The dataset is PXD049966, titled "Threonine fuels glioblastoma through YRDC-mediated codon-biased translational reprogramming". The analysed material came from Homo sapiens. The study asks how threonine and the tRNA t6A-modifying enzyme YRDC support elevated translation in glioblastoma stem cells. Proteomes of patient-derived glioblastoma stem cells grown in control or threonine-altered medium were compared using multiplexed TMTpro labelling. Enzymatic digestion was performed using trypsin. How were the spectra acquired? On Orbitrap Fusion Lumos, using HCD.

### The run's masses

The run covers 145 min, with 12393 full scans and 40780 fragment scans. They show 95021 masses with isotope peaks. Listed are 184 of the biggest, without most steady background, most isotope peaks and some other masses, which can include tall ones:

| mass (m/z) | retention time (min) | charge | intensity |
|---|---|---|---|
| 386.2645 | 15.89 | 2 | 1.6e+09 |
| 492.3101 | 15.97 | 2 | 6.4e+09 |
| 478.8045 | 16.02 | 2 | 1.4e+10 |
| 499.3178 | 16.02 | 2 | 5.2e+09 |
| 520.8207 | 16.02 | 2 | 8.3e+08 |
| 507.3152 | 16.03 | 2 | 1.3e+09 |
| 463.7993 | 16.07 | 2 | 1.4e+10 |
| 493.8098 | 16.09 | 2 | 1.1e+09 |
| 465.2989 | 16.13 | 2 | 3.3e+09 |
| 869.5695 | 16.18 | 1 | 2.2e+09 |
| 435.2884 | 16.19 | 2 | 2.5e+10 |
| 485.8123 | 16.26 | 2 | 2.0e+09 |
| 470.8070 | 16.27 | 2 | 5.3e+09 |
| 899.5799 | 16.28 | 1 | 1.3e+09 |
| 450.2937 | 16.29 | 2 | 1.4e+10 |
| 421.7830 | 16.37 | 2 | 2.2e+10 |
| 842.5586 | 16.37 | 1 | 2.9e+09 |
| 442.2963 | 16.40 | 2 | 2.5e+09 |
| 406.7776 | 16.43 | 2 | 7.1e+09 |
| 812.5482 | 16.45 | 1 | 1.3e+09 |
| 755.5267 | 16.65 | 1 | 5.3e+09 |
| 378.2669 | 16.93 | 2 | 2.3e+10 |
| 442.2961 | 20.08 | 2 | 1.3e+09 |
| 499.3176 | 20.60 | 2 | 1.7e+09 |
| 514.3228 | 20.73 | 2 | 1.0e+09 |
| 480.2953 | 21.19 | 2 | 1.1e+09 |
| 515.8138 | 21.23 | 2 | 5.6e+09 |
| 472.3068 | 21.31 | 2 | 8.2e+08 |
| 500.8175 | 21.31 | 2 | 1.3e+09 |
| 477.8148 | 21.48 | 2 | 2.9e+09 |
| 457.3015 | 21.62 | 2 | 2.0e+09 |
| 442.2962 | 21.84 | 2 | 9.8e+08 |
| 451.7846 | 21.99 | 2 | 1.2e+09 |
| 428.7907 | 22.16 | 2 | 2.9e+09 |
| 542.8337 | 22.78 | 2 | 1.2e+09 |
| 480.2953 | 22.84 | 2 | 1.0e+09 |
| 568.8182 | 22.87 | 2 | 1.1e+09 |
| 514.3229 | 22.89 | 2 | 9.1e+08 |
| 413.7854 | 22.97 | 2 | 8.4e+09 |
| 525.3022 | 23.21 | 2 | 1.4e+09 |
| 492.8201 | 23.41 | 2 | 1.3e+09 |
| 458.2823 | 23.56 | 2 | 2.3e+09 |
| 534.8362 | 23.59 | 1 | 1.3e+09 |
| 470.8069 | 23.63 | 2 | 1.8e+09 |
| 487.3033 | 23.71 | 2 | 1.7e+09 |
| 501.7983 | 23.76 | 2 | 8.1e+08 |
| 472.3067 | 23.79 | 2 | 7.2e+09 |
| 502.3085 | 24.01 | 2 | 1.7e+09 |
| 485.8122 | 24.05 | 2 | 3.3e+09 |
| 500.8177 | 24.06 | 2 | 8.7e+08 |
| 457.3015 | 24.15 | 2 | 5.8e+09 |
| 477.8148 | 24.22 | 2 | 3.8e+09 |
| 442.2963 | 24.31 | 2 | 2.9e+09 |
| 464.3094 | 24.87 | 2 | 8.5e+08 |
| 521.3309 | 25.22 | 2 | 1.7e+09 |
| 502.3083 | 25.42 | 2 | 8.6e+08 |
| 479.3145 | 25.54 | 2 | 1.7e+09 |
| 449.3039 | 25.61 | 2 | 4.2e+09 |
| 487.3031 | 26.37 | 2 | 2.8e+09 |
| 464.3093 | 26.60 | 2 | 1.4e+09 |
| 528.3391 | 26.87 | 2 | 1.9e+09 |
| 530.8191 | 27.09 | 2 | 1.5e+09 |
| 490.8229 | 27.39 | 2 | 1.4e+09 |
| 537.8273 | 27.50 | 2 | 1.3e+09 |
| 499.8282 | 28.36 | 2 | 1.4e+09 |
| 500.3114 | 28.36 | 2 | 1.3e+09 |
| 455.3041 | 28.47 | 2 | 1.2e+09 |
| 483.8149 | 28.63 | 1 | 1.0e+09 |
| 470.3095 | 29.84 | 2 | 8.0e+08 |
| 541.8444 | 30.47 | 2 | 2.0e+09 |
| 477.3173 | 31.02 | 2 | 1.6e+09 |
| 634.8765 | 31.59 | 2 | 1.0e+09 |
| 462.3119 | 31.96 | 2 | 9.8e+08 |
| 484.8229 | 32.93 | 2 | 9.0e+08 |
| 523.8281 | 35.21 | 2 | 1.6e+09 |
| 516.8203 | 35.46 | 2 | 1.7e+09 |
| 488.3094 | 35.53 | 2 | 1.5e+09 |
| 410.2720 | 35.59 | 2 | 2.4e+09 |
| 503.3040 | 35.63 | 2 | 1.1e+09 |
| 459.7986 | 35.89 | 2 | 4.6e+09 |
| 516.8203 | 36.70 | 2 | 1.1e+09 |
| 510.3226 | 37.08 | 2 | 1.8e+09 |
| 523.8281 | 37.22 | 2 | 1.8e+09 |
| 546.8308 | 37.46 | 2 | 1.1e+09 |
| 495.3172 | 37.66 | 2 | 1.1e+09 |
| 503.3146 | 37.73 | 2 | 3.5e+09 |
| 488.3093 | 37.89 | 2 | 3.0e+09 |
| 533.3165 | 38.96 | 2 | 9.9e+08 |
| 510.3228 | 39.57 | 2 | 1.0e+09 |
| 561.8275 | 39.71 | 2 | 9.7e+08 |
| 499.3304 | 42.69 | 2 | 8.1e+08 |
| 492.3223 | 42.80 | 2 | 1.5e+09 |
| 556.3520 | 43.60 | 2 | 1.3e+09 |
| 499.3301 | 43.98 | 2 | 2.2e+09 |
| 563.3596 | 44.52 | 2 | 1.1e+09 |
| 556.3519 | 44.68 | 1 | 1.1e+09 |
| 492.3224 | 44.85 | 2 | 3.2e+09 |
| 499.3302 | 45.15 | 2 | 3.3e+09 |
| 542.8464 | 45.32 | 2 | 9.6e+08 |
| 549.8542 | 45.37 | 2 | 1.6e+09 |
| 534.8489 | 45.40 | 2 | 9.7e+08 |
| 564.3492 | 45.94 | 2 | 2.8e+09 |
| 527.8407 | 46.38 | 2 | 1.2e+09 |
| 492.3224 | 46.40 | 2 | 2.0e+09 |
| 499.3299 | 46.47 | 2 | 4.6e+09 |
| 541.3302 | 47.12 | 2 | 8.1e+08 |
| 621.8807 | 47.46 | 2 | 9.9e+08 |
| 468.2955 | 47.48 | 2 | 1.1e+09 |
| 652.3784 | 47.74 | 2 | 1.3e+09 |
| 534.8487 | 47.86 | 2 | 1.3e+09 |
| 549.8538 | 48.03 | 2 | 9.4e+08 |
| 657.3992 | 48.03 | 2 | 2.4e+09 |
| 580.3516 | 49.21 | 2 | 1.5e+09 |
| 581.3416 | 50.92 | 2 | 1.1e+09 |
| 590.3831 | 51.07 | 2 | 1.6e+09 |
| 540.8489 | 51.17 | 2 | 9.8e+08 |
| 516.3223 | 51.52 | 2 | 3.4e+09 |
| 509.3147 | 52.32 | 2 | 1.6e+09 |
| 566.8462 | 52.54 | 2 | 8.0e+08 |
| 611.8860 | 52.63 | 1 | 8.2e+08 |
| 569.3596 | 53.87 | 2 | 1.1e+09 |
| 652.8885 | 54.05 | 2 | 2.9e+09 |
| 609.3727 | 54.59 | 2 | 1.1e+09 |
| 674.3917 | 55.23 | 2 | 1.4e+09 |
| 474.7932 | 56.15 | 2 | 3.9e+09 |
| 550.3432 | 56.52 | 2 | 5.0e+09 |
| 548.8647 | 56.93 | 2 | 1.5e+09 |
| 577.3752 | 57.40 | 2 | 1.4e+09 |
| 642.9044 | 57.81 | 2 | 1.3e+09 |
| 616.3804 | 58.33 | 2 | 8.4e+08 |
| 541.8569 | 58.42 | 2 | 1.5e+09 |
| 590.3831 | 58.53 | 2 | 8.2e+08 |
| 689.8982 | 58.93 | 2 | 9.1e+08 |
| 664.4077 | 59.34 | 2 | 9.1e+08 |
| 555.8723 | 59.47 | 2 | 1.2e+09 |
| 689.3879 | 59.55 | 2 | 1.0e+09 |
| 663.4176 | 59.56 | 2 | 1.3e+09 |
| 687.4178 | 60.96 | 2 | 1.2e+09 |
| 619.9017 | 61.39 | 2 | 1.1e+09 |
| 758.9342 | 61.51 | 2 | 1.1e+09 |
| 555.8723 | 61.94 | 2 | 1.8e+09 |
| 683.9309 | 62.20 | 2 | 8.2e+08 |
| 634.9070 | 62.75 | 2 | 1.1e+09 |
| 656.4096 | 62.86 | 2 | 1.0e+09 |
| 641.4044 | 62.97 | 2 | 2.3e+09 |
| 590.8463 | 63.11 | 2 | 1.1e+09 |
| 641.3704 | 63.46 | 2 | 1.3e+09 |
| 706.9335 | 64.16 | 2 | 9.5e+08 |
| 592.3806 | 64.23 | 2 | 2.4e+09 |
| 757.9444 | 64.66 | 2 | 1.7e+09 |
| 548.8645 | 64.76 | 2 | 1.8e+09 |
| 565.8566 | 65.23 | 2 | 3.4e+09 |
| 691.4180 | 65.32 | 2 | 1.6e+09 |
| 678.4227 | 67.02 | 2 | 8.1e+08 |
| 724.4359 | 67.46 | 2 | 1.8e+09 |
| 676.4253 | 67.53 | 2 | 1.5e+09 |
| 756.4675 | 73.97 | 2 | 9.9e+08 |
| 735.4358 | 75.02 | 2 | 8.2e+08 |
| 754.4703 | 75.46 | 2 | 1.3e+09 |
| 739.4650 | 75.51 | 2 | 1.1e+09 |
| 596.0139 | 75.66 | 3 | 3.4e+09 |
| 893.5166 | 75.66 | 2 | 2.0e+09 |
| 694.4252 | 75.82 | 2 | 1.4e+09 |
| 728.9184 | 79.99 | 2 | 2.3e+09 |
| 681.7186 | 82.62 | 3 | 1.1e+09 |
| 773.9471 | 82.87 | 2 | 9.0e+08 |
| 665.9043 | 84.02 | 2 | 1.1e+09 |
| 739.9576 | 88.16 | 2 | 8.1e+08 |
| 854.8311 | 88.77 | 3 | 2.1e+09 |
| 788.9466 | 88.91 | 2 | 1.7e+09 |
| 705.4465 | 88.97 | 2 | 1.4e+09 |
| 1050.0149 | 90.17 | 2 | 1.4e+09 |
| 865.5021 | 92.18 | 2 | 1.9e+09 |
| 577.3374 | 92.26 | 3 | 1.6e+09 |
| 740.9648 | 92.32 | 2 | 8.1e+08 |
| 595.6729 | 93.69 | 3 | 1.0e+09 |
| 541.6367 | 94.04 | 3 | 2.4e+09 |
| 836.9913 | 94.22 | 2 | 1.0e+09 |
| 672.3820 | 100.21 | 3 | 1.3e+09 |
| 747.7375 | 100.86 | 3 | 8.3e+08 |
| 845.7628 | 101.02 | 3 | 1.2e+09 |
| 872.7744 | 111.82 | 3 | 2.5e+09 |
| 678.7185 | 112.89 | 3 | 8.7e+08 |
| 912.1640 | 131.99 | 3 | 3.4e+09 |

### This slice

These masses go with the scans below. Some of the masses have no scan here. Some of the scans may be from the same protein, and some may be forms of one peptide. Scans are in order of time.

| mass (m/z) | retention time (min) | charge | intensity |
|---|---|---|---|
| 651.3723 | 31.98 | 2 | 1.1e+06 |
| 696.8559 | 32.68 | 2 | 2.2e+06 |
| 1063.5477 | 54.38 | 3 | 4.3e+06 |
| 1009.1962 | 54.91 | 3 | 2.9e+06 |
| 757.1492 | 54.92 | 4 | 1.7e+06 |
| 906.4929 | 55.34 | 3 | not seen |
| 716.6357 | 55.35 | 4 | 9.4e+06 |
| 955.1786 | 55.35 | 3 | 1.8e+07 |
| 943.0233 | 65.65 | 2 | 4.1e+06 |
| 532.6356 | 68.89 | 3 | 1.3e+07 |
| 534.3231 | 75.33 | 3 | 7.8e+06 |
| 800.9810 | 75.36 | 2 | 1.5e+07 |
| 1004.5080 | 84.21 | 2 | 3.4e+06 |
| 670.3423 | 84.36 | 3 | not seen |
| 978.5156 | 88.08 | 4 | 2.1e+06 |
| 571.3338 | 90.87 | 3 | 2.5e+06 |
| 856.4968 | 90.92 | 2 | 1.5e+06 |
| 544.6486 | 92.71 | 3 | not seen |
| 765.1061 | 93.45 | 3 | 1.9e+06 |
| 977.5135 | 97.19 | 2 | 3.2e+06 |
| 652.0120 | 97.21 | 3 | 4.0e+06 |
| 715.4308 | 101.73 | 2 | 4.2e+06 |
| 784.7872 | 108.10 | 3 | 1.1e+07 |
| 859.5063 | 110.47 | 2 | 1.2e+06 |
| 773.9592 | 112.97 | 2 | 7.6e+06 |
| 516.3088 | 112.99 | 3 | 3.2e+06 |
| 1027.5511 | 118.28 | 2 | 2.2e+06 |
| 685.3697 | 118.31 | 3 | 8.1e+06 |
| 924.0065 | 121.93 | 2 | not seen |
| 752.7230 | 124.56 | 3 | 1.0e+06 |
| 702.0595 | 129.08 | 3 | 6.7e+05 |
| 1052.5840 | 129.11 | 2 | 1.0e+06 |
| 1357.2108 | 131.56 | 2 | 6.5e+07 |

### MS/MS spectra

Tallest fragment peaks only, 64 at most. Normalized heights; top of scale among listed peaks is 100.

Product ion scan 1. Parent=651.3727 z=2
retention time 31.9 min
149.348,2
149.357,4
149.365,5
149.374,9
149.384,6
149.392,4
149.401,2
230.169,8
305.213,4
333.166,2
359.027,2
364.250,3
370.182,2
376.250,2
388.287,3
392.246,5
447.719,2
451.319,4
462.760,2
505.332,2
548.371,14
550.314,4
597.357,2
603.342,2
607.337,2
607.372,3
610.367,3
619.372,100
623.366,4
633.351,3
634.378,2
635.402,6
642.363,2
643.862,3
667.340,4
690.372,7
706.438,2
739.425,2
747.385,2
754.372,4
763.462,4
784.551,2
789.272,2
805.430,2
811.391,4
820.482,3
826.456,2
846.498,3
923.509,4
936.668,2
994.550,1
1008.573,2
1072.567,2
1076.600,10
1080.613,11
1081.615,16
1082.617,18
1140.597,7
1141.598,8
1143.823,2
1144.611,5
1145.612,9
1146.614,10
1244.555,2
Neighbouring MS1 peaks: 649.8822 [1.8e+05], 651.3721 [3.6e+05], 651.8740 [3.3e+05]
Proposed sequence: (tmtpro)-SM(ox)GASPK(tmtpro)
Conf.: probable
Fragment matches: 305.213 -> whole tag | 364.250 -> a1 | 392.246 -> b1 | 451.319 -> y1 | 548.371 -> y2 | 603.342 -> b4-CH4SO | 619.372 -> parent-CH4SO++ | 635.402 -> y3 | 642.363 -> parent-H2O++ | 667.340 -> b4 | 690.372 -> b5-CH4SO | 706.438 -> y4 | 754.372 -> b5 | 763.462 -> y5 | 846.498 -> y6-CH4SO

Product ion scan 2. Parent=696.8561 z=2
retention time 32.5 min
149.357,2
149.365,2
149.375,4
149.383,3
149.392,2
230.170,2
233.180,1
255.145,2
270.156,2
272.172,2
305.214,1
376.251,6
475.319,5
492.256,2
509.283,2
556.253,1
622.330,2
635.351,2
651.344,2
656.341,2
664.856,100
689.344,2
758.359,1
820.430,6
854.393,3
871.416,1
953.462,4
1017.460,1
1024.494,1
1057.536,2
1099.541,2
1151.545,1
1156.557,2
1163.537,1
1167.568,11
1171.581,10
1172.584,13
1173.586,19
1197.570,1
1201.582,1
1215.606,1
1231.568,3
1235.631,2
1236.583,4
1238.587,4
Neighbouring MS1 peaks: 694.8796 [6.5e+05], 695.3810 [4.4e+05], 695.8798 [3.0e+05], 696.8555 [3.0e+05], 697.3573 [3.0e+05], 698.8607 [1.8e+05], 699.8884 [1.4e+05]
Proposed sequence: (tmtpro)-AVC(cam)GQPGM(ox)PR
Conf.: probable
Fragment matches: 255.145 -> y2-NH3 | 272.172 -> y2 | 305.214 -> whole tag | 376.251 -> b1 | 475.319 -> b2 | 509.283 -> y5-CH4SO | 556.253 -> y5-NH3 | 635.351 -> b3 | 664.856 -> parent-CH4SO++ | 758.359 -> y7 | 820.430 -> b5 | 854.393 -> y8-CH4SO | 953.462 -> y9-CH4SO | 1017.460 -> y9 | 1057.536 -> b8-CH4SO

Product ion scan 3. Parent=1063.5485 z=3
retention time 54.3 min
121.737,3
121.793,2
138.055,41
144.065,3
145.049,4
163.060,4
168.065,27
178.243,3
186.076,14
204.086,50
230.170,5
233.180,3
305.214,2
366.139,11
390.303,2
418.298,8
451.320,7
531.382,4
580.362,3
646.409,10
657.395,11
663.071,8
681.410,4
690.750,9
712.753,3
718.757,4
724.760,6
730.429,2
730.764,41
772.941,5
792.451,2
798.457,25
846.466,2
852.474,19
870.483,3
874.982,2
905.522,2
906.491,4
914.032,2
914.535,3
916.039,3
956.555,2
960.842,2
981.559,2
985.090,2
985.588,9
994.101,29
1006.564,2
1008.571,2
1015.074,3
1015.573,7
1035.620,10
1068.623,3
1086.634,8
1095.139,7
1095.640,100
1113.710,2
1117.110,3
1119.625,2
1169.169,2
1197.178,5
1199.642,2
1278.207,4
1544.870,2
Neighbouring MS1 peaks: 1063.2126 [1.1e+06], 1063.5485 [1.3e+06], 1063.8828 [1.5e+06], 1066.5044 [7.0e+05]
Proposed sequence: (tmtpro)-LIDNNK(tmtpro)TEK(tmtpro), glycosylated (about 1200 Da of glycan, composition uncertain), taking the precursor as the M+1 isotope peak
Conf.: probable
Fragment matches: 138.055 -> HexNAc fragment | 144.065 -> HexNAc fragment | 168.065 -> HexNAc-2H2O | 186.076 -> HexNAc-H2O | 204.086 -> HexNAc | 305.214 -> whole tag | 366.139 -> HexHexNAc | 390.303 -> a1 | 418.298 -> b1 | 451.320 -> y1 | 531.382 -> b2 | 580.362 -> y2 | 646.409 -> b3 | 663.071 -> Y0+++ | 681.410 -> y3 | 730.764 -> Y1+++ | 798.457 -> Y2+++ | 852.474 -> Y3+++ | 906.491 -> Y4+++ | 994.101 -> Y0++ | 1095.640 -> Y1++ | 1113.710 -> y4 | 1197.178 -> Y2++ | 1278.207 -> Y3++

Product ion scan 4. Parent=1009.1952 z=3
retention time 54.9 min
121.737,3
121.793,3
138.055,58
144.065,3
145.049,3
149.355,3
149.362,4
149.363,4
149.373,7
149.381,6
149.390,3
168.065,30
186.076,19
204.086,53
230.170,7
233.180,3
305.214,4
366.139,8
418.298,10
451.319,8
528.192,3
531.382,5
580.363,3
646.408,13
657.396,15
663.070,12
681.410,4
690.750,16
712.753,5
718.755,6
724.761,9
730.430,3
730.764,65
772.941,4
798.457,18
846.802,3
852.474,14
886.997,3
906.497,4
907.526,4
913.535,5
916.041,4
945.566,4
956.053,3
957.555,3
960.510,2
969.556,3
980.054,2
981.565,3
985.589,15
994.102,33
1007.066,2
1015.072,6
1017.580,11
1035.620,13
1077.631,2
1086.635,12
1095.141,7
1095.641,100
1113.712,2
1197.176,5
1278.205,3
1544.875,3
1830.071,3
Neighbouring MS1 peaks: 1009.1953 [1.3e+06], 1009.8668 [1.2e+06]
Proposed sequence: (tmtpro)-LIDNNK(tmtpro)TEK(tmtpro) with an N-glycan of about 1038 Da, composition not settled
Conf.: probable
Fragment matches: 138.055 -> HexNAc fragment | 144.065 -> HexNAc fragment | 168.065 -> HexNAc-2H2O | 186.076 -> HexNAc-H2O | 204.086 -> HexNAc | 305.214 -> whole tag | 366.139 -> HexHexNAc | 418.298 -> b1 | 451.319 -> y1 | 528.192 -> Hex2HexNAc | 531.382 -> b2 | 580.363 -> y2 | 646.408 -> b3 | 663.070 -> Y0+++ | 681.410 -> y3 | 730.764 -> Y1+++ | 798.457 -> Y2+++ | 852.474 -> Y3+++ | 906.497 -> Y4+++ | 960.510 -> Y5+++ | 994.102 -> Y0++ | 1095.641 -> Y1++ | 1113.712 -> y4 | 1197.176 -> Y2++ | 1278.205 -> Y3++

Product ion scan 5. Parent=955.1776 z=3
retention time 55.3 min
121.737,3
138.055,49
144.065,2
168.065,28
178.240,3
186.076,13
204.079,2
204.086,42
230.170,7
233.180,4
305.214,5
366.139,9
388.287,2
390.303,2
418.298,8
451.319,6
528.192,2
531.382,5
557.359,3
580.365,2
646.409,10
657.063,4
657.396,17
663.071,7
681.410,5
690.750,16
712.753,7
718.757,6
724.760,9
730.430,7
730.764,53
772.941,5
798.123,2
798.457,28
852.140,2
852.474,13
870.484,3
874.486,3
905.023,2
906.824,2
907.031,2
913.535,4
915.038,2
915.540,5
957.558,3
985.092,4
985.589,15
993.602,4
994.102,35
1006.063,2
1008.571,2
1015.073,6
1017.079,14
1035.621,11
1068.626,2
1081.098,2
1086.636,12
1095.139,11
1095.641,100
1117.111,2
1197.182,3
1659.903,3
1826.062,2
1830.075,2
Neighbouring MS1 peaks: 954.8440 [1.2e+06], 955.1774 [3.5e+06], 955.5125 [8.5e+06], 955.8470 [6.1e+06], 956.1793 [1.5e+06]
Proposed sequence: (tmtpro)-LIDNNK(tmtpro)TEK(tmtpro) carrying about 876 Da of N-glycan of unsettled composition
Conf.: probable
Fragment matches: 138.055 -> HexNAc fragment | 144.065 -> HexNAc fragment | 168.065 -> HexNAc-2H2O | 186.076 -> HexNAc-H2O | 204.086 -> HexNAc | 305.214 -> whole tag | 366.139 -> HexHexNAc | 390.303 -> a1 | 418.298 -> b1 | 451.319 -> y1 | 528.192 -> Hex2HexNAc | 531.382 -> b2 | 557.359 -> y4++ | 580.365 -> y2 | 646.409 -> b3 | 663.071 -> Y0+++ | 681.410 -> y3 | 730.764 -> Y1+++ | 798.457 -> Y2+++ | 852.474 -> Y3+++ | 994.102 -> Y0++ | 1095.641 -> Y1++ | 1197.182 -> Y2++

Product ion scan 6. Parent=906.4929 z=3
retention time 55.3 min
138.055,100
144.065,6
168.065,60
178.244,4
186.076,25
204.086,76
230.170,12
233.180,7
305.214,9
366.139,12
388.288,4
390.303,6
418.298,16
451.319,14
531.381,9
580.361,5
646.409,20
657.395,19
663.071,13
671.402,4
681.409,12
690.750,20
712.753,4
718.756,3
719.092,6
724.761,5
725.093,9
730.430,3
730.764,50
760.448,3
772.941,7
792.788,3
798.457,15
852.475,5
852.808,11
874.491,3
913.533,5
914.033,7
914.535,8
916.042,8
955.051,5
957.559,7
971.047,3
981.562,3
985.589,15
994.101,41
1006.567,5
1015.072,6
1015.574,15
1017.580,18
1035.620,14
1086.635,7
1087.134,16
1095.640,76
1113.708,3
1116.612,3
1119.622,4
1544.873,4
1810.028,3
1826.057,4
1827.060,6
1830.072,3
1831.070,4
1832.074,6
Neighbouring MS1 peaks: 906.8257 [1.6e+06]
Proposed sequence: (tmtpro)-LIDNN(HexNAc2Hex2)K(tmtpro)TEK(tmtpro)
Conf.: probable
Fragment matches: 138.055 -> HexNAc fragment | 144.065 -> HexNAc fragment | 168.065 -> HexNAc-2H2O | 186.076 -> HexNAc-H2O | 204.086 -> HexNAc | 305.214 -> whole tag | 366.139 -> HexHexNAc | 390.303 -> a1 | 418.298 -> b1 | 451.319 -> y1 | 531.381 -> b2 | 580.361 -> y2 | 646.409 -> b3 | 663.071 -> Y0+++ | 671.402 -> y6++ | 681.409 -> y3 | 730.764 -> Y1+++ | 760.448 -> b4 | 798.457 -> Y2+++ | 852.475 -> Y3+++ | 852.808 -> Y3+++ isotope | 874.491 -> b5 | 994.101 -> Y0++ | 1095.640 -> Y1++ | 1113.708 -> y4

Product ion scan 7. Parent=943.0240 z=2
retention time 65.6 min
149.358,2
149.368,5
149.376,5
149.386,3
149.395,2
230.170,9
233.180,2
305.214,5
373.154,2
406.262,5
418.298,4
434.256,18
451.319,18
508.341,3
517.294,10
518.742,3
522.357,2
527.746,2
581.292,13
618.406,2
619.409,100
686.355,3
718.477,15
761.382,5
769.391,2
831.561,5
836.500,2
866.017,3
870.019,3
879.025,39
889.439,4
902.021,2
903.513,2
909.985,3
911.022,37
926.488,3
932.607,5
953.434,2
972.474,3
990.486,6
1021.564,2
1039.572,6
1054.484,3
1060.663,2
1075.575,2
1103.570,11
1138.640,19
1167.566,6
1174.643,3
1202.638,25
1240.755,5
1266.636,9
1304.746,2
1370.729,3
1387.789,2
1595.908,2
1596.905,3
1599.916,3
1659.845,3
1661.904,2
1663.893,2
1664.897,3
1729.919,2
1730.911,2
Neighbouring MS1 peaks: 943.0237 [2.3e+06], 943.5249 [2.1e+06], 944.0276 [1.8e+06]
Proposed sequence: (tmtpro)-EM(ox)PM(ox)QTLVPAK(tmtpro)
Conf.: secure
Fragment matches: 305.214 -> whole tag | 373.154 -> int PM(ox)Q | 406.262 -> a1 | 434.256 -> b1 | 451.319 -> y1 | 517.294 -> b2-CH4SO | 522.357 -> y2 | 581.292 -> b2 | 619.409 -> y3 | 686.355 -> int PM(ox)QTLV | 718.477 -> y4 | 761.382 -> b4-CH4SO | 831.561 -> y5 | 889.439 -> b5-CH4SO | 911.022 -> parent-CH4SO++ | 932.607 -> y6 | 953.434 -> b5 | 990.486 -> b6-CH4SO | 1054.484 -> b6 | 1060.663 -> y7 | 1103.570 -> b7-CH4SO | 1167.566 -> b7 | 1202.638 -> b8-CH4SO | 1240.755 -> y9-CH4SO | 1266.636 -> b8 | 1304.746 -> y9 | 1370.729 -> b10-CH4SO | 1387.789 -> y10-CH4SO

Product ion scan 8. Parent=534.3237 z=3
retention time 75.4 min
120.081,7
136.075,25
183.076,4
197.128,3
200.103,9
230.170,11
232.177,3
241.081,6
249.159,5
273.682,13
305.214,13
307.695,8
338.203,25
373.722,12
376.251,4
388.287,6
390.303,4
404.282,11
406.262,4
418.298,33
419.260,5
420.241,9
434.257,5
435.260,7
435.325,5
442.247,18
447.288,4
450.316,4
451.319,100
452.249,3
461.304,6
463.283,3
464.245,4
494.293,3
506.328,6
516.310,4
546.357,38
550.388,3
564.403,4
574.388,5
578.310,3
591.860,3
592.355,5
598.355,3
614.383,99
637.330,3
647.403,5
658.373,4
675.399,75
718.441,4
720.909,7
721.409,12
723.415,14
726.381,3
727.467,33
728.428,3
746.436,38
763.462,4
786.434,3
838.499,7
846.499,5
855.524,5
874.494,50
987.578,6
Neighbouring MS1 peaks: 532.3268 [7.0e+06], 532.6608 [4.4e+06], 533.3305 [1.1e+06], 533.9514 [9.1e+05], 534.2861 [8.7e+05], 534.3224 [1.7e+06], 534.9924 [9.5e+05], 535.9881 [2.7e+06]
Proposed sequence: (tmtpro)-LQEAQLYK(tmtpro)
Conf.: secure
Fragment matches: 136.075 -> Imm-Y | 200.103 -> int AQ | 305.214 -> whole tag | 307.695 -> y2++ | 390.303 -> a1 | 418.298 -> b1 | 451.319 -> y1 | 546.357 -> b2 | 614.383 -> y2 | 647.403 -> a3 | 658.373 -> b3-NH3 | 675.399 -> b3 | 718.441 -> a4 | 727.467 -> y3 | 728.428 -> b4-H2O | 746.436 -> b4 | 838.499 -> y4-NH3 | 846.499 -> a5 | 855.524 -> y4 | 874.494 -> b5 | 987.578 -> b6

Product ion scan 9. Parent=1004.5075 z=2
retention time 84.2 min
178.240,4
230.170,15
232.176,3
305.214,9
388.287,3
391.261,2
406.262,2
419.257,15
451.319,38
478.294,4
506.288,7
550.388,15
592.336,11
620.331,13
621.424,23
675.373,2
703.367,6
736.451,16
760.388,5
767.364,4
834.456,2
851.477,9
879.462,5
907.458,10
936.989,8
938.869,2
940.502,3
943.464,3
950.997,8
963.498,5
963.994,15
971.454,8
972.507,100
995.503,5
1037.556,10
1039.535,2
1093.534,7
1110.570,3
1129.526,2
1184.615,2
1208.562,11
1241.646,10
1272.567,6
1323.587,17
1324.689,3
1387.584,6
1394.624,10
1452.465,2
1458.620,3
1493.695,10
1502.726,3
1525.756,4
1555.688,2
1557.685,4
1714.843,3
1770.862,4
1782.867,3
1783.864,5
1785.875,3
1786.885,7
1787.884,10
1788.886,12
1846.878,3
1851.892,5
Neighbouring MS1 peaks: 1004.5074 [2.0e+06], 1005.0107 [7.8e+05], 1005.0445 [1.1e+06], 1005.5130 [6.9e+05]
Proposed sequence: (tmtpro)-NSNM(ox)GFWDDAVK(tmtpro)
Conf.: secure
Fragment matches: 305.214 -> whole tag | 391.261 -> a1 | 419.257 -> b1 | 451.319 -> y1 | 478.294 -> a2 | 506.288 -> b2 | 550.388 -> y2 | 592.336 -> a3 | 620.331 -> b3 | 621.424 -> y3 | 703.367 -> b4-CH4SO | 736.451 -> y4 | 760.388 -> b5-CH4SO | 767.364 -> b4 | 834.456 -> y5-NH3 | 851.477 -> y5 | 907.458 -> b6-CH4SO | 943.464 -> a6 | 971.454 -> b6 | 972.507 -> parent-CH4SO++ | 995.503 -> parent-H2O++ | 1037.556 -> y6 | 1093.534 -> b7-CH4SO | 1184.615 -> y7 | 1208.562 -> b8-CH4SO | 1241.646 -> y8 | 1272.567 -> b8 | 1323.587 -> b9-CH4SO | 1324.689 -> y9-CH4SO | 1387.584 -> b9 | 1394.624 -> b10-CH4SO | 1458.620 -> b10 | 1493.695 -> b11-CH4SO | 1502.726 -> y10 | 1525.756 -> y11-CH4SO | 1557.685 -> b11

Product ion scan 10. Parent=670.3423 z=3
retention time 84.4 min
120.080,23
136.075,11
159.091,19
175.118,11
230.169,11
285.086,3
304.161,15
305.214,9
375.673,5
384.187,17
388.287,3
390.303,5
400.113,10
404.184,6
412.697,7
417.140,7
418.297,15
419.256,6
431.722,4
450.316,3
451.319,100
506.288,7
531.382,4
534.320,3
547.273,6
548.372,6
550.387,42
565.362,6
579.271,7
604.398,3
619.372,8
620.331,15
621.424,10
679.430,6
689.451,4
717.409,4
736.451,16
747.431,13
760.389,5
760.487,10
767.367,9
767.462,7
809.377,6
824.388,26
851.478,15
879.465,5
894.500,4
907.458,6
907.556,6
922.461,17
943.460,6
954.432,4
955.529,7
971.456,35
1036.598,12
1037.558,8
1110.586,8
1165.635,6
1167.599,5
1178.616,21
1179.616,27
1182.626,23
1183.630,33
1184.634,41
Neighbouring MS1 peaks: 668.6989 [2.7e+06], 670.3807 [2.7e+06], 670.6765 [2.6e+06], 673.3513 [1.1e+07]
Proposed sequence: (tmtpro)-NSNM(ox)GFWDDAVK(tmtpro) isolated at M+1
Conf.: secure
Fragment matches: 120.080 -> Imm-F | 159.091 -> Imm-W | 305.214 -> whole tag | 417.140 -> int WDD | 419.256 -> b1 | 451.319 -> y1 | 506.288 -> b2 | 550.387 -> y2 | 604.398 -> y3-NH3 | 620.331 -> b3 | 621.424 -> y3 | 736.451 -> y4 | 760.389 -> b5-CH4SO | 767.367 -> b4 | 824.388 -> b5 | 851.478 -> y5 | 907.458 -> b6-CH4SO | 943.460 -> a6 | 954.432 -> b6-NH3 | 971.456 -> b6 | 1037.558 -> y6 | 1167.599 -> y7-NH3 | 1184.634 -> y7

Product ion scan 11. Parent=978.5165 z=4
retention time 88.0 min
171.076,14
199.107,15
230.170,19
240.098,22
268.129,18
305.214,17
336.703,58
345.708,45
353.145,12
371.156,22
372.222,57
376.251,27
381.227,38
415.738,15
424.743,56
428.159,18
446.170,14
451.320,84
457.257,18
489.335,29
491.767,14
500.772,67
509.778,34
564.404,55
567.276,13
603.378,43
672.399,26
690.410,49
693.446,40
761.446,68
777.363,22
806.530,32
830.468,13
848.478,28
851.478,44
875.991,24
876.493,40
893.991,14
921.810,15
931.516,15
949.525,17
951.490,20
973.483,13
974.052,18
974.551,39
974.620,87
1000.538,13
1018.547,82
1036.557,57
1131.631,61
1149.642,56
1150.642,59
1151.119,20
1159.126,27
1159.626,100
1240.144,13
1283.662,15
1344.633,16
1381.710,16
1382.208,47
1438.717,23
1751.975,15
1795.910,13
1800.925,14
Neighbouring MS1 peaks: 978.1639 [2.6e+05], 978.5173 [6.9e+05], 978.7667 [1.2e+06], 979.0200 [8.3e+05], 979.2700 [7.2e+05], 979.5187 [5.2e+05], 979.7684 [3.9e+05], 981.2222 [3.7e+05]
Proposed sequence: (tmtpro)-ALNSASTSLPTSC(cam)PGSEPVPTHQQGQPALELK(tmtpro)
Conf.: secure
Fragment matches: 199.107 -> int PT | 305.214 -> whole tag | 371.156 -> int PGSE | 376.251 -> b1 | 446.170 -> int PTSC(cam) | 451.320 -> y1 | 489.335 -> b2 | 564.404 -> y2 | 567.276 -> int PGSEPV | 603.378 -> b3 | 672.399 -> b4-H2O | 690.410 -> b4 | 693.446 -> y3 | 761.446 -> b5 | 806.530 -> y4 | 830.468 -> b6-H2O | 848.478 -> b6 | 875.991 -> y13++ | 876.493 -> y13++ isotope | 931.516 -> b7-H2O | 949.525 -> b7 | 974.052 -> y15++ | 974.551 -> y15++ isotope | 974.620 -> y6 | 1018.547 -> b8-H2O | 1036.557 -> b8 | 1131.631 -> b9-H2O | 1149.642 -> b9 | 1150.642 -> b9 isotope | 1159.126 -> y19++ | 1381.710 -> y23++ | 1382.208 -> y23++ isotope

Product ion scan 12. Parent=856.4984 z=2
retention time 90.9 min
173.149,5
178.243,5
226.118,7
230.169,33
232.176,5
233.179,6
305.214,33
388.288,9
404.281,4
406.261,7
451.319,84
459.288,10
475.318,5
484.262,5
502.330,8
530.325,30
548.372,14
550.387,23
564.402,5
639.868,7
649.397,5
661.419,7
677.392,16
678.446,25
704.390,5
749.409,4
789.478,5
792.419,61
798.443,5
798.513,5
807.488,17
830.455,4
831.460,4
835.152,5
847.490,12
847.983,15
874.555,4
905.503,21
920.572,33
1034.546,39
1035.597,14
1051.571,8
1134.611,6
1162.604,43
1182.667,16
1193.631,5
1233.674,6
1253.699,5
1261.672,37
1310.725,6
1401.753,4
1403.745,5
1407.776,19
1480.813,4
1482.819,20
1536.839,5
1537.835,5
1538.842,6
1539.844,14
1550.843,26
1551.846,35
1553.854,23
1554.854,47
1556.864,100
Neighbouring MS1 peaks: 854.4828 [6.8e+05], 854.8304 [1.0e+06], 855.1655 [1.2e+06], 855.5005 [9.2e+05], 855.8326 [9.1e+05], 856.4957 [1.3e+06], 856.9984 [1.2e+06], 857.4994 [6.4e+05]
Proposed sequence: (tmtpro)-PGAFDLEQVK(tmtpro)
Conf.: probable
Other possibilities: (tmtpro)-IVC(cam)DLIENK(tmtpro) [outside chance]
The evidence is split between these peptides.
Fragment matches, taking the likeliest candidate: 305.214 -> whole tag | 451.319 -> y1 | 459.288 -> b2 | 502.330 -> a3 | 530.325 -> b3 | 550.387 -> y2 | 649.397 -> a4 | 661.419 -> y3-NH3 | 677.392 -> b4 | 678.446 -> y3 | 789.478 -> y4-H2O | 792.419 -> b5 | 807.488 -> y4 | 847.490 -> parent-H2O++ | 847.983 -> parent-NH3++ | 905.503 -> b6 | 920.572 -> y5 | 1034.546 -> b7 | 1035.597 -> y6 | 1134.611 -> a8 | 1162.604 -> b8 | 1182.667 -> y7 | 1233.674 -> a9 | 1253.699 -> y8 | 1261.672 -> b9 | 1310.725 -> y9

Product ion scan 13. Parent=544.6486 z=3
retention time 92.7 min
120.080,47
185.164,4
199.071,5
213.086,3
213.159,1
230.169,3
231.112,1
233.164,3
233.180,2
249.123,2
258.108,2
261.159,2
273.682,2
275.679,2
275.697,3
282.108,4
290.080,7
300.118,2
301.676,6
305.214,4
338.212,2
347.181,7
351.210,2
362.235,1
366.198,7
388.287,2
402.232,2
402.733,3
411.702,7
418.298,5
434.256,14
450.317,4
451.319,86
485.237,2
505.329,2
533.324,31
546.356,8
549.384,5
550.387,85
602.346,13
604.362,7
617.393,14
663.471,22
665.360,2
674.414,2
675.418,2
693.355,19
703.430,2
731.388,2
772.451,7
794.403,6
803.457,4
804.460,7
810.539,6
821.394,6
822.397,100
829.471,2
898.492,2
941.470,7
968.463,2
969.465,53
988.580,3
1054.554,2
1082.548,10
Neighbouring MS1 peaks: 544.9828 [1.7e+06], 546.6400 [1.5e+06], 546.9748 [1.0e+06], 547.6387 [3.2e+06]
Proposed sequence: (tmtpro)-EVC(cam)EFLVK(tmtpro)
Conf.: secure
Fragment matches: 120.080 -> Imm-F | 185.164 -> int LV-CO | 213.159 -> int LV | 233.164 -> int FL-CO | 261.159 -> int FL | 275.697 -> y2++ | 290.080 -> int C(cam)E | 305.214 -> whole tag | 434.256 -> b1 | 451.319 -> y1 | 505.329 -> a2 | 533.324 -> b2 | 550.387 -> y2 | 663.471 -> y3 | 665.360 -> a3 | 693.355 -> b3 | 794.403 -> a4 | 810.539 -> y4 | 822.397 -> b4 | 941.470 -> a5 | 969.465 -> b5 | 1054.554 -> a6 | 1082.548 -> b6

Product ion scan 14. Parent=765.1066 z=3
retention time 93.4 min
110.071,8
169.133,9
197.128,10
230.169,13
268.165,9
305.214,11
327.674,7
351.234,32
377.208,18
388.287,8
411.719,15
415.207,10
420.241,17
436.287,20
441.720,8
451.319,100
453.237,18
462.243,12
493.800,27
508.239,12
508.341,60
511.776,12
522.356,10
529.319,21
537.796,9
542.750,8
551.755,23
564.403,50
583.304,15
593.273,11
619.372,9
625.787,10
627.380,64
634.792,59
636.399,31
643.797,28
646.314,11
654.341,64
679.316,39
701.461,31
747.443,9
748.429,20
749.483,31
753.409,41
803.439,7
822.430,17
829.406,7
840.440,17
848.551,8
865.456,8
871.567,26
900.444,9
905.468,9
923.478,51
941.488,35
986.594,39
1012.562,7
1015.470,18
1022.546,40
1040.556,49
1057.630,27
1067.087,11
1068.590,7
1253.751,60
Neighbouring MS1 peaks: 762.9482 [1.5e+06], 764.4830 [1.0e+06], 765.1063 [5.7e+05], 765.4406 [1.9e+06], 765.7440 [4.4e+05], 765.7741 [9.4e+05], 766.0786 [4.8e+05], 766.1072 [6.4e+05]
Proposed sequence: (tmtpro)-DYAVSTVPVADGLHLK(tmtpro)
Conf.: secure
Fragment matches: 110.071 -> Imm-H | 169.133 -> int VP-CO | 197.128 -> int VP | 268.165 -> int PVA | 305.214 -> whole tag | 351.234 -> y3++ | 420.241 -> b1 | 436.287 -> y5++ | 451.319 -> y1 | 493.800 -> y6++ | 529.319 -> y7++ | 564.403 -> y2 | 583.304 -> b2 | 627.380 -> y9++ | 654.341 -> b3 | 701.461 -> y3 | 753.409 -> b4 | 822.430 -> b5-H2O | 840.440 -> b5 | 865.456 -> b14++ | 871.567 -> y5 | 923.478 -> b6-H2O | 941.488 -> b6 | 986.594 -> y6 | 1012.562 -> a7 | 1022.546 -> b7-H2O | 1040.556 -> b7 | 1057.630 -> y7 | 1253.751 -> y9
Likely interfering peptide: (tmtpro)-FM(ox)ETADSTTAAVLQGK(tmtpro), charge 3, m/z 765.41; its peaks: 508.341 -> y2 | 636.399 -> y3 | 749.483 -> y4 | 829.406 -> b4 | 848.551 -> y5 | 900.444 -> b5 | 1015.470 -> b6

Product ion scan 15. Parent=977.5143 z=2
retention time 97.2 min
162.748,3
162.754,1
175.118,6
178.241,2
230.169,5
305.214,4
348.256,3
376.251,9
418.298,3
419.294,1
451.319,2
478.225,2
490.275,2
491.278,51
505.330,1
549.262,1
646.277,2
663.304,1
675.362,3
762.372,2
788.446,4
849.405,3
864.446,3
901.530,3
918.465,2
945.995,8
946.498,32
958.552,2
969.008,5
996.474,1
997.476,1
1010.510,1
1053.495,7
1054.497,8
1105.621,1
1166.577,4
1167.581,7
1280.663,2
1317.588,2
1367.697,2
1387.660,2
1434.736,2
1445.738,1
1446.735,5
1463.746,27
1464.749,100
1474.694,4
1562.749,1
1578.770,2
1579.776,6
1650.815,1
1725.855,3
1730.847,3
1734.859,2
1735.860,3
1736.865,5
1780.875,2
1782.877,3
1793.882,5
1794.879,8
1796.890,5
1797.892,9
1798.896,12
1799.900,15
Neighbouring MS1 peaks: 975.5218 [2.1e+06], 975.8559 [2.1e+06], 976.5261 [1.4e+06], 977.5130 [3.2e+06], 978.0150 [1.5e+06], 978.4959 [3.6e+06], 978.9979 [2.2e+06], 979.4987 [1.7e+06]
Proposed sequence: (tmtpro)-ADPSLLGFSVNASSER
Conf.: secure
Fragment matches: 175.118 -> y1 | 305.214 -> whole tag | 348.256 -> a1 | 376.251 -> b1 | 478.225 -> y4 | 491.278 -> b2 | 549.262 -> y5 | 646.277 -> y6-NH3 | 663.304 -> y6 | 675.362 -> b4 | 762.372 -> y7 | 788.446 -> b5 | 849.405 -> y8 | 901.530 -> b6 | 958.552 -> b7 | 996.474 -> y9 | 997.476 -> y9 isotope | 1053.495 -> y10 | 1054.497 -> y10 isotope | 1105.621 -> b8 | 1166.577 -> y11 | 1445.738 -> y14-H2O | 1463.746 -> y14 | 1578.770 -> y15

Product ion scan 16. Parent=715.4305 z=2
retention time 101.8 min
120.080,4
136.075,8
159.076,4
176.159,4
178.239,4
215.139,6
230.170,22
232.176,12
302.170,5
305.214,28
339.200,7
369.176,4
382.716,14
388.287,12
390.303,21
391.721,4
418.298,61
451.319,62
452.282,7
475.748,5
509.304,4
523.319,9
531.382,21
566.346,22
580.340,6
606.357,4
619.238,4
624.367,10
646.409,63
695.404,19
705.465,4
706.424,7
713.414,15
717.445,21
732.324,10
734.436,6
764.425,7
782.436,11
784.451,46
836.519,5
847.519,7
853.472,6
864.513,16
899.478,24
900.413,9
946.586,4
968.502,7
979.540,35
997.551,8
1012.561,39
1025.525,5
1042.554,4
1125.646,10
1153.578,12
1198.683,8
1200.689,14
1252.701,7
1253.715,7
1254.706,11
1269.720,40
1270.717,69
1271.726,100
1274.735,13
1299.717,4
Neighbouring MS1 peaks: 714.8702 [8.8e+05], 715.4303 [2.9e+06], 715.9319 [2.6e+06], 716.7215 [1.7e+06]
Proposed sequence: (tmtpro)-ILDAFDK(tmtpro)
Conf.: secure
Fragment matches: 120.080 -> Imm-F | 305.214 -> whole tag | 390.303 -> a1 | 418.298 -> b1 | 451.319 -> y1 | 531.382 -> b2 | 566.346 -> y2 | 646.409 -> b3 | 695.404 -> y3-H2O | 706.424 -> parent-H2O++ | 713.414 -> y3 | 717.445 -> b4 | 784.451 -> y4 | 836.519 -> a5 | 864.513 -> b5 | 899.478 -> y5 | 979.540 -> b6 | 1012.561 -> y6

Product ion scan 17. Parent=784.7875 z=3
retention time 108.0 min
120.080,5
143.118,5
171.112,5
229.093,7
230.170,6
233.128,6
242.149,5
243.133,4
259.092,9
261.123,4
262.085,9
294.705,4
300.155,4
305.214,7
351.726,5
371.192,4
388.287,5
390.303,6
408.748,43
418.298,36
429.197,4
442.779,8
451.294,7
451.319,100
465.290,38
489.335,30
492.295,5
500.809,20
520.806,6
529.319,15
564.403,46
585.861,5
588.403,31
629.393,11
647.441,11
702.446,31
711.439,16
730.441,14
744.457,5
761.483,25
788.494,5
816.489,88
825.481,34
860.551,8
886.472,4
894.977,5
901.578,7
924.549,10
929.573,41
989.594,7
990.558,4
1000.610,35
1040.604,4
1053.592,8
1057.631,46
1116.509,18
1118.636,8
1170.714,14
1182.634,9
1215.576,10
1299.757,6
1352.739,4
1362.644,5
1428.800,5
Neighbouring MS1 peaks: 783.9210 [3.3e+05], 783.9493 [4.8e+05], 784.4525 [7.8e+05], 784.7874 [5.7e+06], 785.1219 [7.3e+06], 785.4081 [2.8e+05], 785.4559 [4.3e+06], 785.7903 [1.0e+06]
Proposed sequence: (tmtpro)-LAVNNIAGIEEVNM(ox)IK(tmtpro)
Conf.: secure
Fragment matches: 143.118 -> int AV-CO | 171.112 -> int AV | 229.093 -> int NN | 242.149 -> int IAG | 243.133 -> int IE | 259.092 -> int EE | 262.085 -> int NM(ox) | 300.155 -> int GIE | 305.214 -> whole tag | 371.192 -> int AGIE | 390.303 -> a1 | 418.298 -> b1 | 429.197 -> int GIEE | 451.319 -> y1 | 489.335 -> b2 | 564.403 -> y2 | 588.403 -> b3 | 647.441 -> y3-CH4SO | 702.446 -> b4 | 711.439 -> y3 | 761.483 -> y4-CH4SO | 788.494 -> a5 | 816.489 -> b5 | 825.481 -> y4 | 860.551 -> y5-CH4SO | 901.578 -> a6 | 924.549 -> y5 | 929.573 -> b6 | 989.594 -> y6-CH4SO | 1000.610 -> b7 | 1040.604 -> b8-NH3 | 1053.592 -> y6 | 1057.631 -> b8 | 1118.636 -> y7-CH4SO | 1170.714 -> b9 | 1182.634 -> y7 | 1299.757 -> b10 | 1352.739 -> y9 | 1428.800 -> b11

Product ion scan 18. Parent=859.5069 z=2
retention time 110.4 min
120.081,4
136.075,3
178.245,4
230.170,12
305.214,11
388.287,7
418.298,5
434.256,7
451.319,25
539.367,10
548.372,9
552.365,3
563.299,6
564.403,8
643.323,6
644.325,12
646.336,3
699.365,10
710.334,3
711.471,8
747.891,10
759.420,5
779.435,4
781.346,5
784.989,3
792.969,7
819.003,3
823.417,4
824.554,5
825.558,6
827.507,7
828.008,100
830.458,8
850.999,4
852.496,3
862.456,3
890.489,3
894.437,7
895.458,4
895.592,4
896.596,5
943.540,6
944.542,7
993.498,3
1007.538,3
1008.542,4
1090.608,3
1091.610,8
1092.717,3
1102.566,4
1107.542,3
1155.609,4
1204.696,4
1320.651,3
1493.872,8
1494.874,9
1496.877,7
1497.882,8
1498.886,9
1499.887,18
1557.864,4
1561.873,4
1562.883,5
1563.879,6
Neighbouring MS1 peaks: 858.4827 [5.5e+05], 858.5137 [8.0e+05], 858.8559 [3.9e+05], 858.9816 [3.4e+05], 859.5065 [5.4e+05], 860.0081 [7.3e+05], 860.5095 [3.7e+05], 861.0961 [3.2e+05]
Proposed sequence: (tmtpro)-EEM(ox)LALFLK(tmtpro)
Conf.: secure
Fragment matches: 120.081 -> Imm-F | 305.214 -> whole tag | 434.256 -> b1 | 451.319 -> y1 | 563.299 -> b2 | 564.403 -> y2 | 646.336 -> b3-CH4SO | 710.334 -> b3 | 711.471 -> y3 | 759.420 -> b4-CH4SO | 823.417 -> b4 | 824.554 -> y4 | 827.507 -> parent-CH4SO++ | 830.458 -> b5-CH4SO | 850.999 -> parent-NH3++ | 895.592 -> y5 | 943.540 -> b6-CH4SO | 1007.538 -> b6 | 1090.608 -> b7-CH4SO

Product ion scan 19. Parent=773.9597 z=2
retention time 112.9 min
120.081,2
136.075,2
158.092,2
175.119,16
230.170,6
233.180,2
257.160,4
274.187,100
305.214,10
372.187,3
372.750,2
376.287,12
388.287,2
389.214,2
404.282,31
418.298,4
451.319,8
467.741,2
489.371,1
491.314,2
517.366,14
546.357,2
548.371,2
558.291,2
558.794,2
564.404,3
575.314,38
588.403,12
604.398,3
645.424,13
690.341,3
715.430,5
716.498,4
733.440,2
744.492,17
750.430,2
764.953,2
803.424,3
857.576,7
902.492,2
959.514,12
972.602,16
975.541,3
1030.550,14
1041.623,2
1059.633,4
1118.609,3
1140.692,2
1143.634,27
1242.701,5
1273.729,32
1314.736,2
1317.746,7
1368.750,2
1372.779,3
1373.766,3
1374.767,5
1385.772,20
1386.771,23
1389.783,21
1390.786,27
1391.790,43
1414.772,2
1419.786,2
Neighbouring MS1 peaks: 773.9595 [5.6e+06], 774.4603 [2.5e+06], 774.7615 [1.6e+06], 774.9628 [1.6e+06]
Proposed sequence: (tmtpro)-VLAGVLDSVDVR
Conf.: secure
Fragment matches: 158.092 -> y1-NH3 | 175.119 -> y1 | 257.160 -> y2-NH3 | 274.187 -> y2 | 305.214 -> whole tag | 372.187 -> y3-NH3 | 376.287 -> a1 | 389.214 -> y3 | 404.282 -> b1 | 489.371 -> a2 | 517.366 -> b2 | 558.291 -> y5-NH3 | 575.314 -> y5 | 588.403 -> b3 | 645.424 -> b4 | 690.341 -> y6 | 716.498 -> a5 | 744.492 -> b5 | 764.953 -> parent-H2O++ | 803.424 -> y7 | 857.576 -> b6 | 902.492 -> y8 | 959.514 -> y9 | 972.602 -> b7 | 1030.550 -> y10 | 1041.623 -> b8-H2O | 1059.633 -> b8 | 1140.692 -> b9-H2O | 1143.634 -> y11 | 1273.729 -> b10

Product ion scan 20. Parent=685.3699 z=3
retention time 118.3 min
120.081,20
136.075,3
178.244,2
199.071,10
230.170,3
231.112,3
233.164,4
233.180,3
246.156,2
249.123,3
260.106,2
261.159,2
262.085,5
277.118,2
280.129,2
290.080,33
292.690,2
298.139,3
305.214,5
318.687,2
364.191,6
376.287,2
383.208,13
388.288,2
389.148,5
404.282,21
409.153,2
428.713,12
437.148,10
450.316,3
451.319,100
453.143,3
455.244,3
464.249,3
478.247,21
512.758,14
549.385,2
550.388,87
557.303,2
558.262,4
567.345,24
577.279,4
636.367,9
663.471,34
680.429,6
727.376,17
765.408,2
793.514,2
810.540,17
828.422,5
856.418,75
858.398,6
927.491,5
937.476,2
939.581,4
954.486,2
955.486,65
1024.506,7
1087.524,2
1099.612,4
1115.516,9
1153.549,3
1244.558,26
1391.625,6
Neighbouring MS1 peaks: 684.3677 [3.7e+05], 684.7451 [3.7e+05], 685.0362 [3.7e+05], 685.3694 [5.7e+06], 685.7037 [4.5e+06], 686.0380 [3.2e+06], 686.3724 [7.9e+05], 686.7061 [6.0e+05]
Compared with scan 13, the neutral mass is about 422.16 Da heavier. Shared peaks include that scan's y1, y2, y3 and y4. Shifted by that mass: scan 13's b1 to 856.418 (b4 here), b2 to 955.486 (b5 here), b3 to 1115.516 (b6 here), b4 to 1244.558 (b7 here), b5 to 1391.625 (b8 here).
Proposed sequence: (tmtpro)-VYC(cam)EVC(cam)EFLVK(tmtpro)
Conf.: secure
Fragment matches: 120.081 -> Imm-F | 136.075 -> Imm-Y | 233.164 -> int FL-CO | 249.123 -> int EF-CO | 260.106 -> int VC(cam) | 261.159 -> int FL | 262.085 -> int C(cam)E-CO | 277.118 -> int EF | 290.080 -> int C(cam)E | 305.214 -> whole tag | 376.287 -> a1 | 389.148 -> int C(cam)EV | 404.282 -> b1 | 437.148 -> int C(cam)EF | 451.319 -> y1 | 453.143 -> int YC(cam)E | 550.388 -> y2 | 567.345 -> b2 | 663.471 -> y3 | 727.376 -> b3 | 793.514 -> y4-NH3 | 810.540 -> y4 | 828.422 -> a4 | 856.418 -> b4 | 927.491 -> a5 | 937.476 -> b5-H2O | 939.581 -> y5 | 955.486 -> b5 | 1087.524 -> a6 | 1099.612 -> y6 | 1115.516 -> b6 | 1244.558 -> b7 | 1391.625 -> b8

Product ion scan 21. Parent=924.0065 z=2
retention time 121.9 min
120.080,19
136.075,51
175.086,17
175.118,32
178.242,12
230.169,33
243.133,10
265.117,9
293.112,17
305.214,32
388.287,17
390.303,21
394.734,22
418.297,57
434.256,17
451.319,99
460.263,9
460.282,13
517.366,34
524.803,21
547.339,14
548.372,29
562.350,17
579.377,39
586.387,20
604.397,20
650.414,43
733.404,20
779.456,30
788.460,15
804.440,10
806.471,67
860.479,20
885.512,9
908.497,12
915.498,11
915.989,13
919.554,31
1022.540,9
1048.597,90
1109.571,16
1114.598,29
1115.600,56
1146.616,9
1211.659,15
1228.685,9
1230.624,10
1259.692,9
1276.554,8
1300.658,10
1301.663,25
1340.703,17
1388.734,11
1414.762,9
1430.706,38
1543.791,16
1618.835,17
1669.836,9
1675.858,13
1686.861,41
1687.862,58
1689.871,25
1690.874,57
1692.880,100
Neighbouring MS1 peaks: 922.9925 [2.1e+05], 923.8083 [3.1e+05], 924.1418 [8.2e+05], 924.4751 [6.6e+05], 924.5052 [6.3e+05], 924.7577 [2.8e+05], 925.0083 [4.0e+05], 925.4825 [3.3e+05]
Proposed sequence: (tmtpro)-LEADANQVLEWVR
Conf.: probable
Fragment matches: 175.118 -> y1 | 305.214 -> whole tag | 390.303 -> a1 | 418.297 -> b1 | 460.263 -> y3 | 547.339 -> b2 | 733.404 -> b4 | 804.440 -> b5 | 1114.598 -> y9 | 1300.658 -> y11

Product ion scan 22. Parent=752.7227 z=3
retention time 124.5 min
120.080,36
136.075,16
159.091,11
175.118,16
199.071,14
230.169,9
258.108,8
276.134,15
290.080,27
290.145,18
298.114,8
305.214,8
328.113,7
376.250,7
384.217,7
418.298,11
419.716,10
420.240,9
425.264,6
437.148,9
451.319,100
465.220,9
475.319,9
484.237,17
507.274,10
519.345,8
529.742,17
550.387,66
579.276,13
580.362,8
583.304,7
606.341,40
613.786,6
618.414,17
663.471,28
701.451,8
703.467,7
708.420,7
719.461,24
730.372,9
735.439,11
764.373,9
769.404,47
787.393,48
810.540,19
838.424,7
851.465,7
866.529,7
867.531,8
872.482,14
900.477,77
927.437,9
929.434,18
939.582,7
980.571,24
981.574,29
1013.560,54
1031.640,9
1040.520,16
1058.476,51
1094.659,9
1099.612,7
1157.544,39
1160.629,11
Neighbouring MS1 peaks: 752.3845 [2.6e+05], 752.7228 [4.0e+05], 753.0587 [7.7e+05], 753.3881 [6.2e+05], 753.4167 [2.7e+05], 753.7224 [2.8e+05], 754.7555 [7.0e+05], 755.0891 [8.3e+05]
Against scan 20, this peptide measures about 202.06 Da heavier. The peaks in common include scan 20's y1, y2, y3, y4, y5 and y6. Moved by the same mass: scan 20's b1 to 606.341 (b3 here), b2 to 769.404 (b4 here), b3 to 929.434 (b5 here), b4 to 1058.476 (b6 here), b5 to 1157.544 (b7 here).
Proposed sequence: (tmtpro)-SDVYC(cam)EVC(cam)EFLVK(tmtpro)
Conf.: secure
Fragment matches: 120.080 -> Imm-F | 136.075 -> Imm-Y | 290.080 -> int C(cam)E | 305.214 -> whole tag | 437.148 -> int C(cam)EF | 451.319 -> y1 | 507.274 -> b2 | 550.387 -> y2 | 606.341 -> b3 | 663.471 -> y3 | 769.404 -> b4 | 810.540 -> y4 | 929.434 -> b5 | 939.582 -> y5 | 1058.476 -> b6 | 1099.612 -> y6 | 1157.544 -> b7

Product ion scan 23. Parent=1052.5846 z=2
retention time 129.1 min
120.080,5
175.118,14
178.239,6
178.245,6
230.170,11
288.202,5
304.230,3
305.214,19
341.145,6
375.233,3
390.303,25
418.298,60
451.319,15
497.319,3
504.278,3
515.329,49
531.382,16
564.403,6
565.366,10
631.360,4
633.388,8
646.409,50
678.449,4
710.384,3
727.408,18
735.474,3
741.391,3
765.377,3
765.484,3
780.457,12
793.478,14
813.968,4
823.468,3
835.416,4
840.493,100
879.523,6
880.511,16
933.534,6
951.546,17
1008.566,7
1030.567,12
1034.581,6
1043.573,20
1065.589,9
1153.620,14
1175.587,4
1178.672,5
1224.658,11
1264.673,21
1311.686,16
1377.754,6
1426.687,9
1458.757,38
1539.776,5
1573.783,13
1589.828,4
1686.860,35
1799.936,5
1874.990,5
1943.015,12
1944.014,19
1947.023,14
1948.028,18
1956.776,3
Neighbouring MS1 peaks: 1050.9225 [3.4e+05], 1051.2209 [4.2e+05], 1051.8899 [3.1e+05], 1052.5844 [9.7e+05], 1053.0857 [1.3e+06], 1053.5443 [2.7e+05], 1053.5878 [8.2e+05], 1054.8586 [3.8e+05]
Proposed sequence: (tmtpro)-ILDFSATPDLPDQVLR
Conf.: secure
Fragment matches: 120.080 -> Imm-F | 175.118 -> y1 | 288.202 -> y2 | 305.214 -> whole tag | 341.145 -> int PDQ | 390.303 -> a1 | 418.298 -> b1 | 497.319 -> y4-H2O | 515.329 -> y4 | 531.382 -> b2 | 646.409 -> b3 | 710.384 -> y6-NH3 | 727.408 -> y6 | 765.484 -> a4 | 793.478 -> b4 | 823.468 -> y7-NH3 | 835.416 -> y15-NH3++ | 840.493 -> y7 | 880.511 -> b5 | 933.534 -> b6-H2O | 951.546 -> b6 | 1034.581 -> b7-H2O | 1043.573 -> parent-H2O++ | 1153.620 -> y10 | 1224.658 -> y11 | 1264.673 -> b9 | 1311.686 -> y12 | 1377.754 -> b10 | 1458.757 -> y13 | 1573.783 -> y14 | 1589.828 -> b12 | 1686.860 -> y15 | 1799.936 -> b14-NH3
Likely interfering peptide: (tmtpro)-SQLFVEGLVQGNVTSTESM(ox)DFLK(tmtpro), charge 3, m/z 1051.89; its peaks: 451.319 -> y1 | 564.403 -> y2 | 633.388 -> b3 | 780.457 -> b4 | 879.523 -> b5 | 1008.566 -> b6 | 1065.589 -> b7 | 1178.672 -> b8

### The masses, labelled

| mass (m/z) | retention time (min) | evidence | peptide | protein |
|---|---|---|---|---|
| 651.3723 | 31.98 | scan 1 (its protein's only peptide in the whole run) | (tmtpro)-SM(ox)GASPK(tmtpro) | HECW2 (rests on one peptide) |
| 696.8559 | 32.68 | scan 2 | (tmtpro)-AVC(cam)GQPGM(ox)PR | CHST14 |
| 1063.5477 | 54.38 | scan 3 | (tmtpro)-LIDNNK(tmtpro)TEK(tmtpro) carrying about 1200 Da of N-glycan of unsettled composition, taking the precursor as the M+1 isotope peak | PSAP |
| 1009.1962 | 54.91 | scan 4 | (tmtpro)-LIDNNK(tmtpro)TEK(tmtpro) carrying about 1038 Da of N-glycan of unsettled composition | PSAP |
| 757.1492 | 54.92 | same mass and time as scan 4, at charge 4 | (tmtpro)-LIDNNK(tmtpro)TEK(tmtpro), glycosylated (about 1038 Da of glycan, composition uncertain) | PSAP |
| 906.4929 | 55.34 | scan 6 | (tmtpro)-LIDNN(HexNAc2Hex2)K(tmtpro)TEK(tmtpro) | PSAP |
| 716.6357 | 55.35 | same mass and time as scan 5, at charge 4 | (tmtpro)-LIDNNK(tmtpro)TEK(tmtpro) carrying about 876 Da of N-glycan of unsettled composition | PSAP |
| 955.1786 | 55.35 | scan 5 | (tmtpro)-LIDNNK(tmtpro)TEK(tmtpro) plus an N-glycan near 876 Da; its composition is open | PSAP |
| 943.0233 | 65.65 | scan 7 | (tmtpro)-EM(ox)PM(ox)QTLVPAK(tmtpro) | PSAP |
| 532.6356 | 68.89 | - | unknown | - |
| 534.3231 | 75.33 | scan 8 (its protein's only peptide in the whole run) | (tmtpro)-LQEAQLYK(tmtpro) | TTC9C (rests on one peptide) |
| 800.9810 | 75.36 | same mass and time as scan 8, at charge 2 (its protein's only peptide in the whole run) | (tmtpro)-LQEAQLYK(tmtpro) | TTC9C (rests on one peptide) |
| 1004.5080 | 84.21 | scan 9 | (tmtpro)-NSNM(ox)GFWDDAVK(tmtpro) | GIGYF2 |
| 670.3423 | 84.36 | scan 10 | (tmtpro)-NSNM(ox)GFWDDAVK(tmtpro) isolated at M+1 | GIGYF2 |
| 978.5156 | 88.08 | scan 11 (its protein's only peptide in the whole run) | (tmtpro)-ALNSASTSLPTSC(cam)PGSEPVPTHQQGQPALELK(tmtpro) | TACC3 (rests on one peptide) |
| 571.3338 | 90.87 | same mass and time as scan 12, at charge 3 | (tmtpro)-PGAFDLEQVK(tmtpro) | - |
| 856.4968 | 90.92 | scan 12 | (tmtpro)-PGAFDLEQVK(tmtpro) | - |
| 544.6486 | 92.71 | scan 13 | (tmtpro)-EVC(cam)EFLVK(tmtpro) | PSAP |
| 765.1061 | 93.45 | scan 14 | (tmtpro)-DYAVSTVPVADGLHLK(tmtpro) | DDAH1 |
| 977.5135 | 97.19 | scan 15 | (tmtpro)-ADPSLLGFSVNASSER | GIGYF2 |
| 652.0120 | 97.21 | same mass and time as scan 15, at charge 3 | (tmtpro)-ADPSLLGFSVNASSER | GIGYF2 |
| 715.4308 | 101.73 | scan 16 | (tmtpro)-ILDAFDK(tmtpro) | PSAP |
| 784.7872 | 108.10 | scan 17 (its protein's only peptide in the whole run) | (tmtpro)-LAVNNIAGIEEVNM(ox)IK(tmtpro) | BTF3L4 (rests on one peptide) |
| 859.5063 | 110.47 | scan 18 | (tmtpro)-EEM(ox)LALFLK(tmtpro) | GIGYF2 |
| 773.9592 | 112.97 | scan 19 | (tmtpro)-VLAGVLDSVDVR | CHST14 |
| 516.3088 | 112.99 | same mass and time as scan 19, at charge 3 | (tmtpro)-VLAGVLDSVDVR | CHST14 |
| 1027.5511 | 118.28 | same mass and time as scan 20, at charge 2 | (tmtpro)-VYC(cam)EVC(cam)EFLVK(tmtpro) | PSAP |
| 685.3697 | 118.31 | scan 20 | (tmtpro)-VYC(cam)EVC(cam)EFLVK(tmtpro) | PSAP |
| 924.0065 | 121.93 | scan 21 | (tmtpro)-LEADANQVLEWVR | CHST14 |
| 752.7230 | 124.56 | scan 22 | (tmtpro)-SDVYC(cam)EVC(cam)EFLVK(tmtpro) | PSAP |
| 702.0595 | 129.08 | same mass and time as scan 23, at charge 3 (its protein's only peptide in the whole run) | (tmtpro)-ILDFSATPDLPDQVLR | RAPGEF2 (rests on one peptide) |
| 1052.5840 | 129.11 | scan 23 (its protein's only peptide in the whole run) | (tmtpro)-ILDFSATPDLPDQVLR | RAPGEF2 (rests on one peptide) |
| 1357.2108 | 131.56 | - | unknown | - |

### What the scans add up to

- Scans 2, 19 and 21: 3 peptides of Carbohydrate sulfotransferase 14 (CHST14, Q8NCH0). These scans cover residues 115-124, 168-179 and 302-314 of its 376 residues.
- Scans 3, 4, 5, 6, 7, 13, 16, 20 and 22: 6 peptides of Prosaposin (PSAP, P07602). These scans cover residues 276-286, 311-323, 328-336 and 338-344 of its 524 residues.
- Scans 9, 10, 15 and 18: 3 peptides of GRB10-interacting GYF protein 2 (GIGYF2, Q6Y7W6). These scans cover residues 46-54, 1073-1084 and 1272-1287 of its 1299 residues.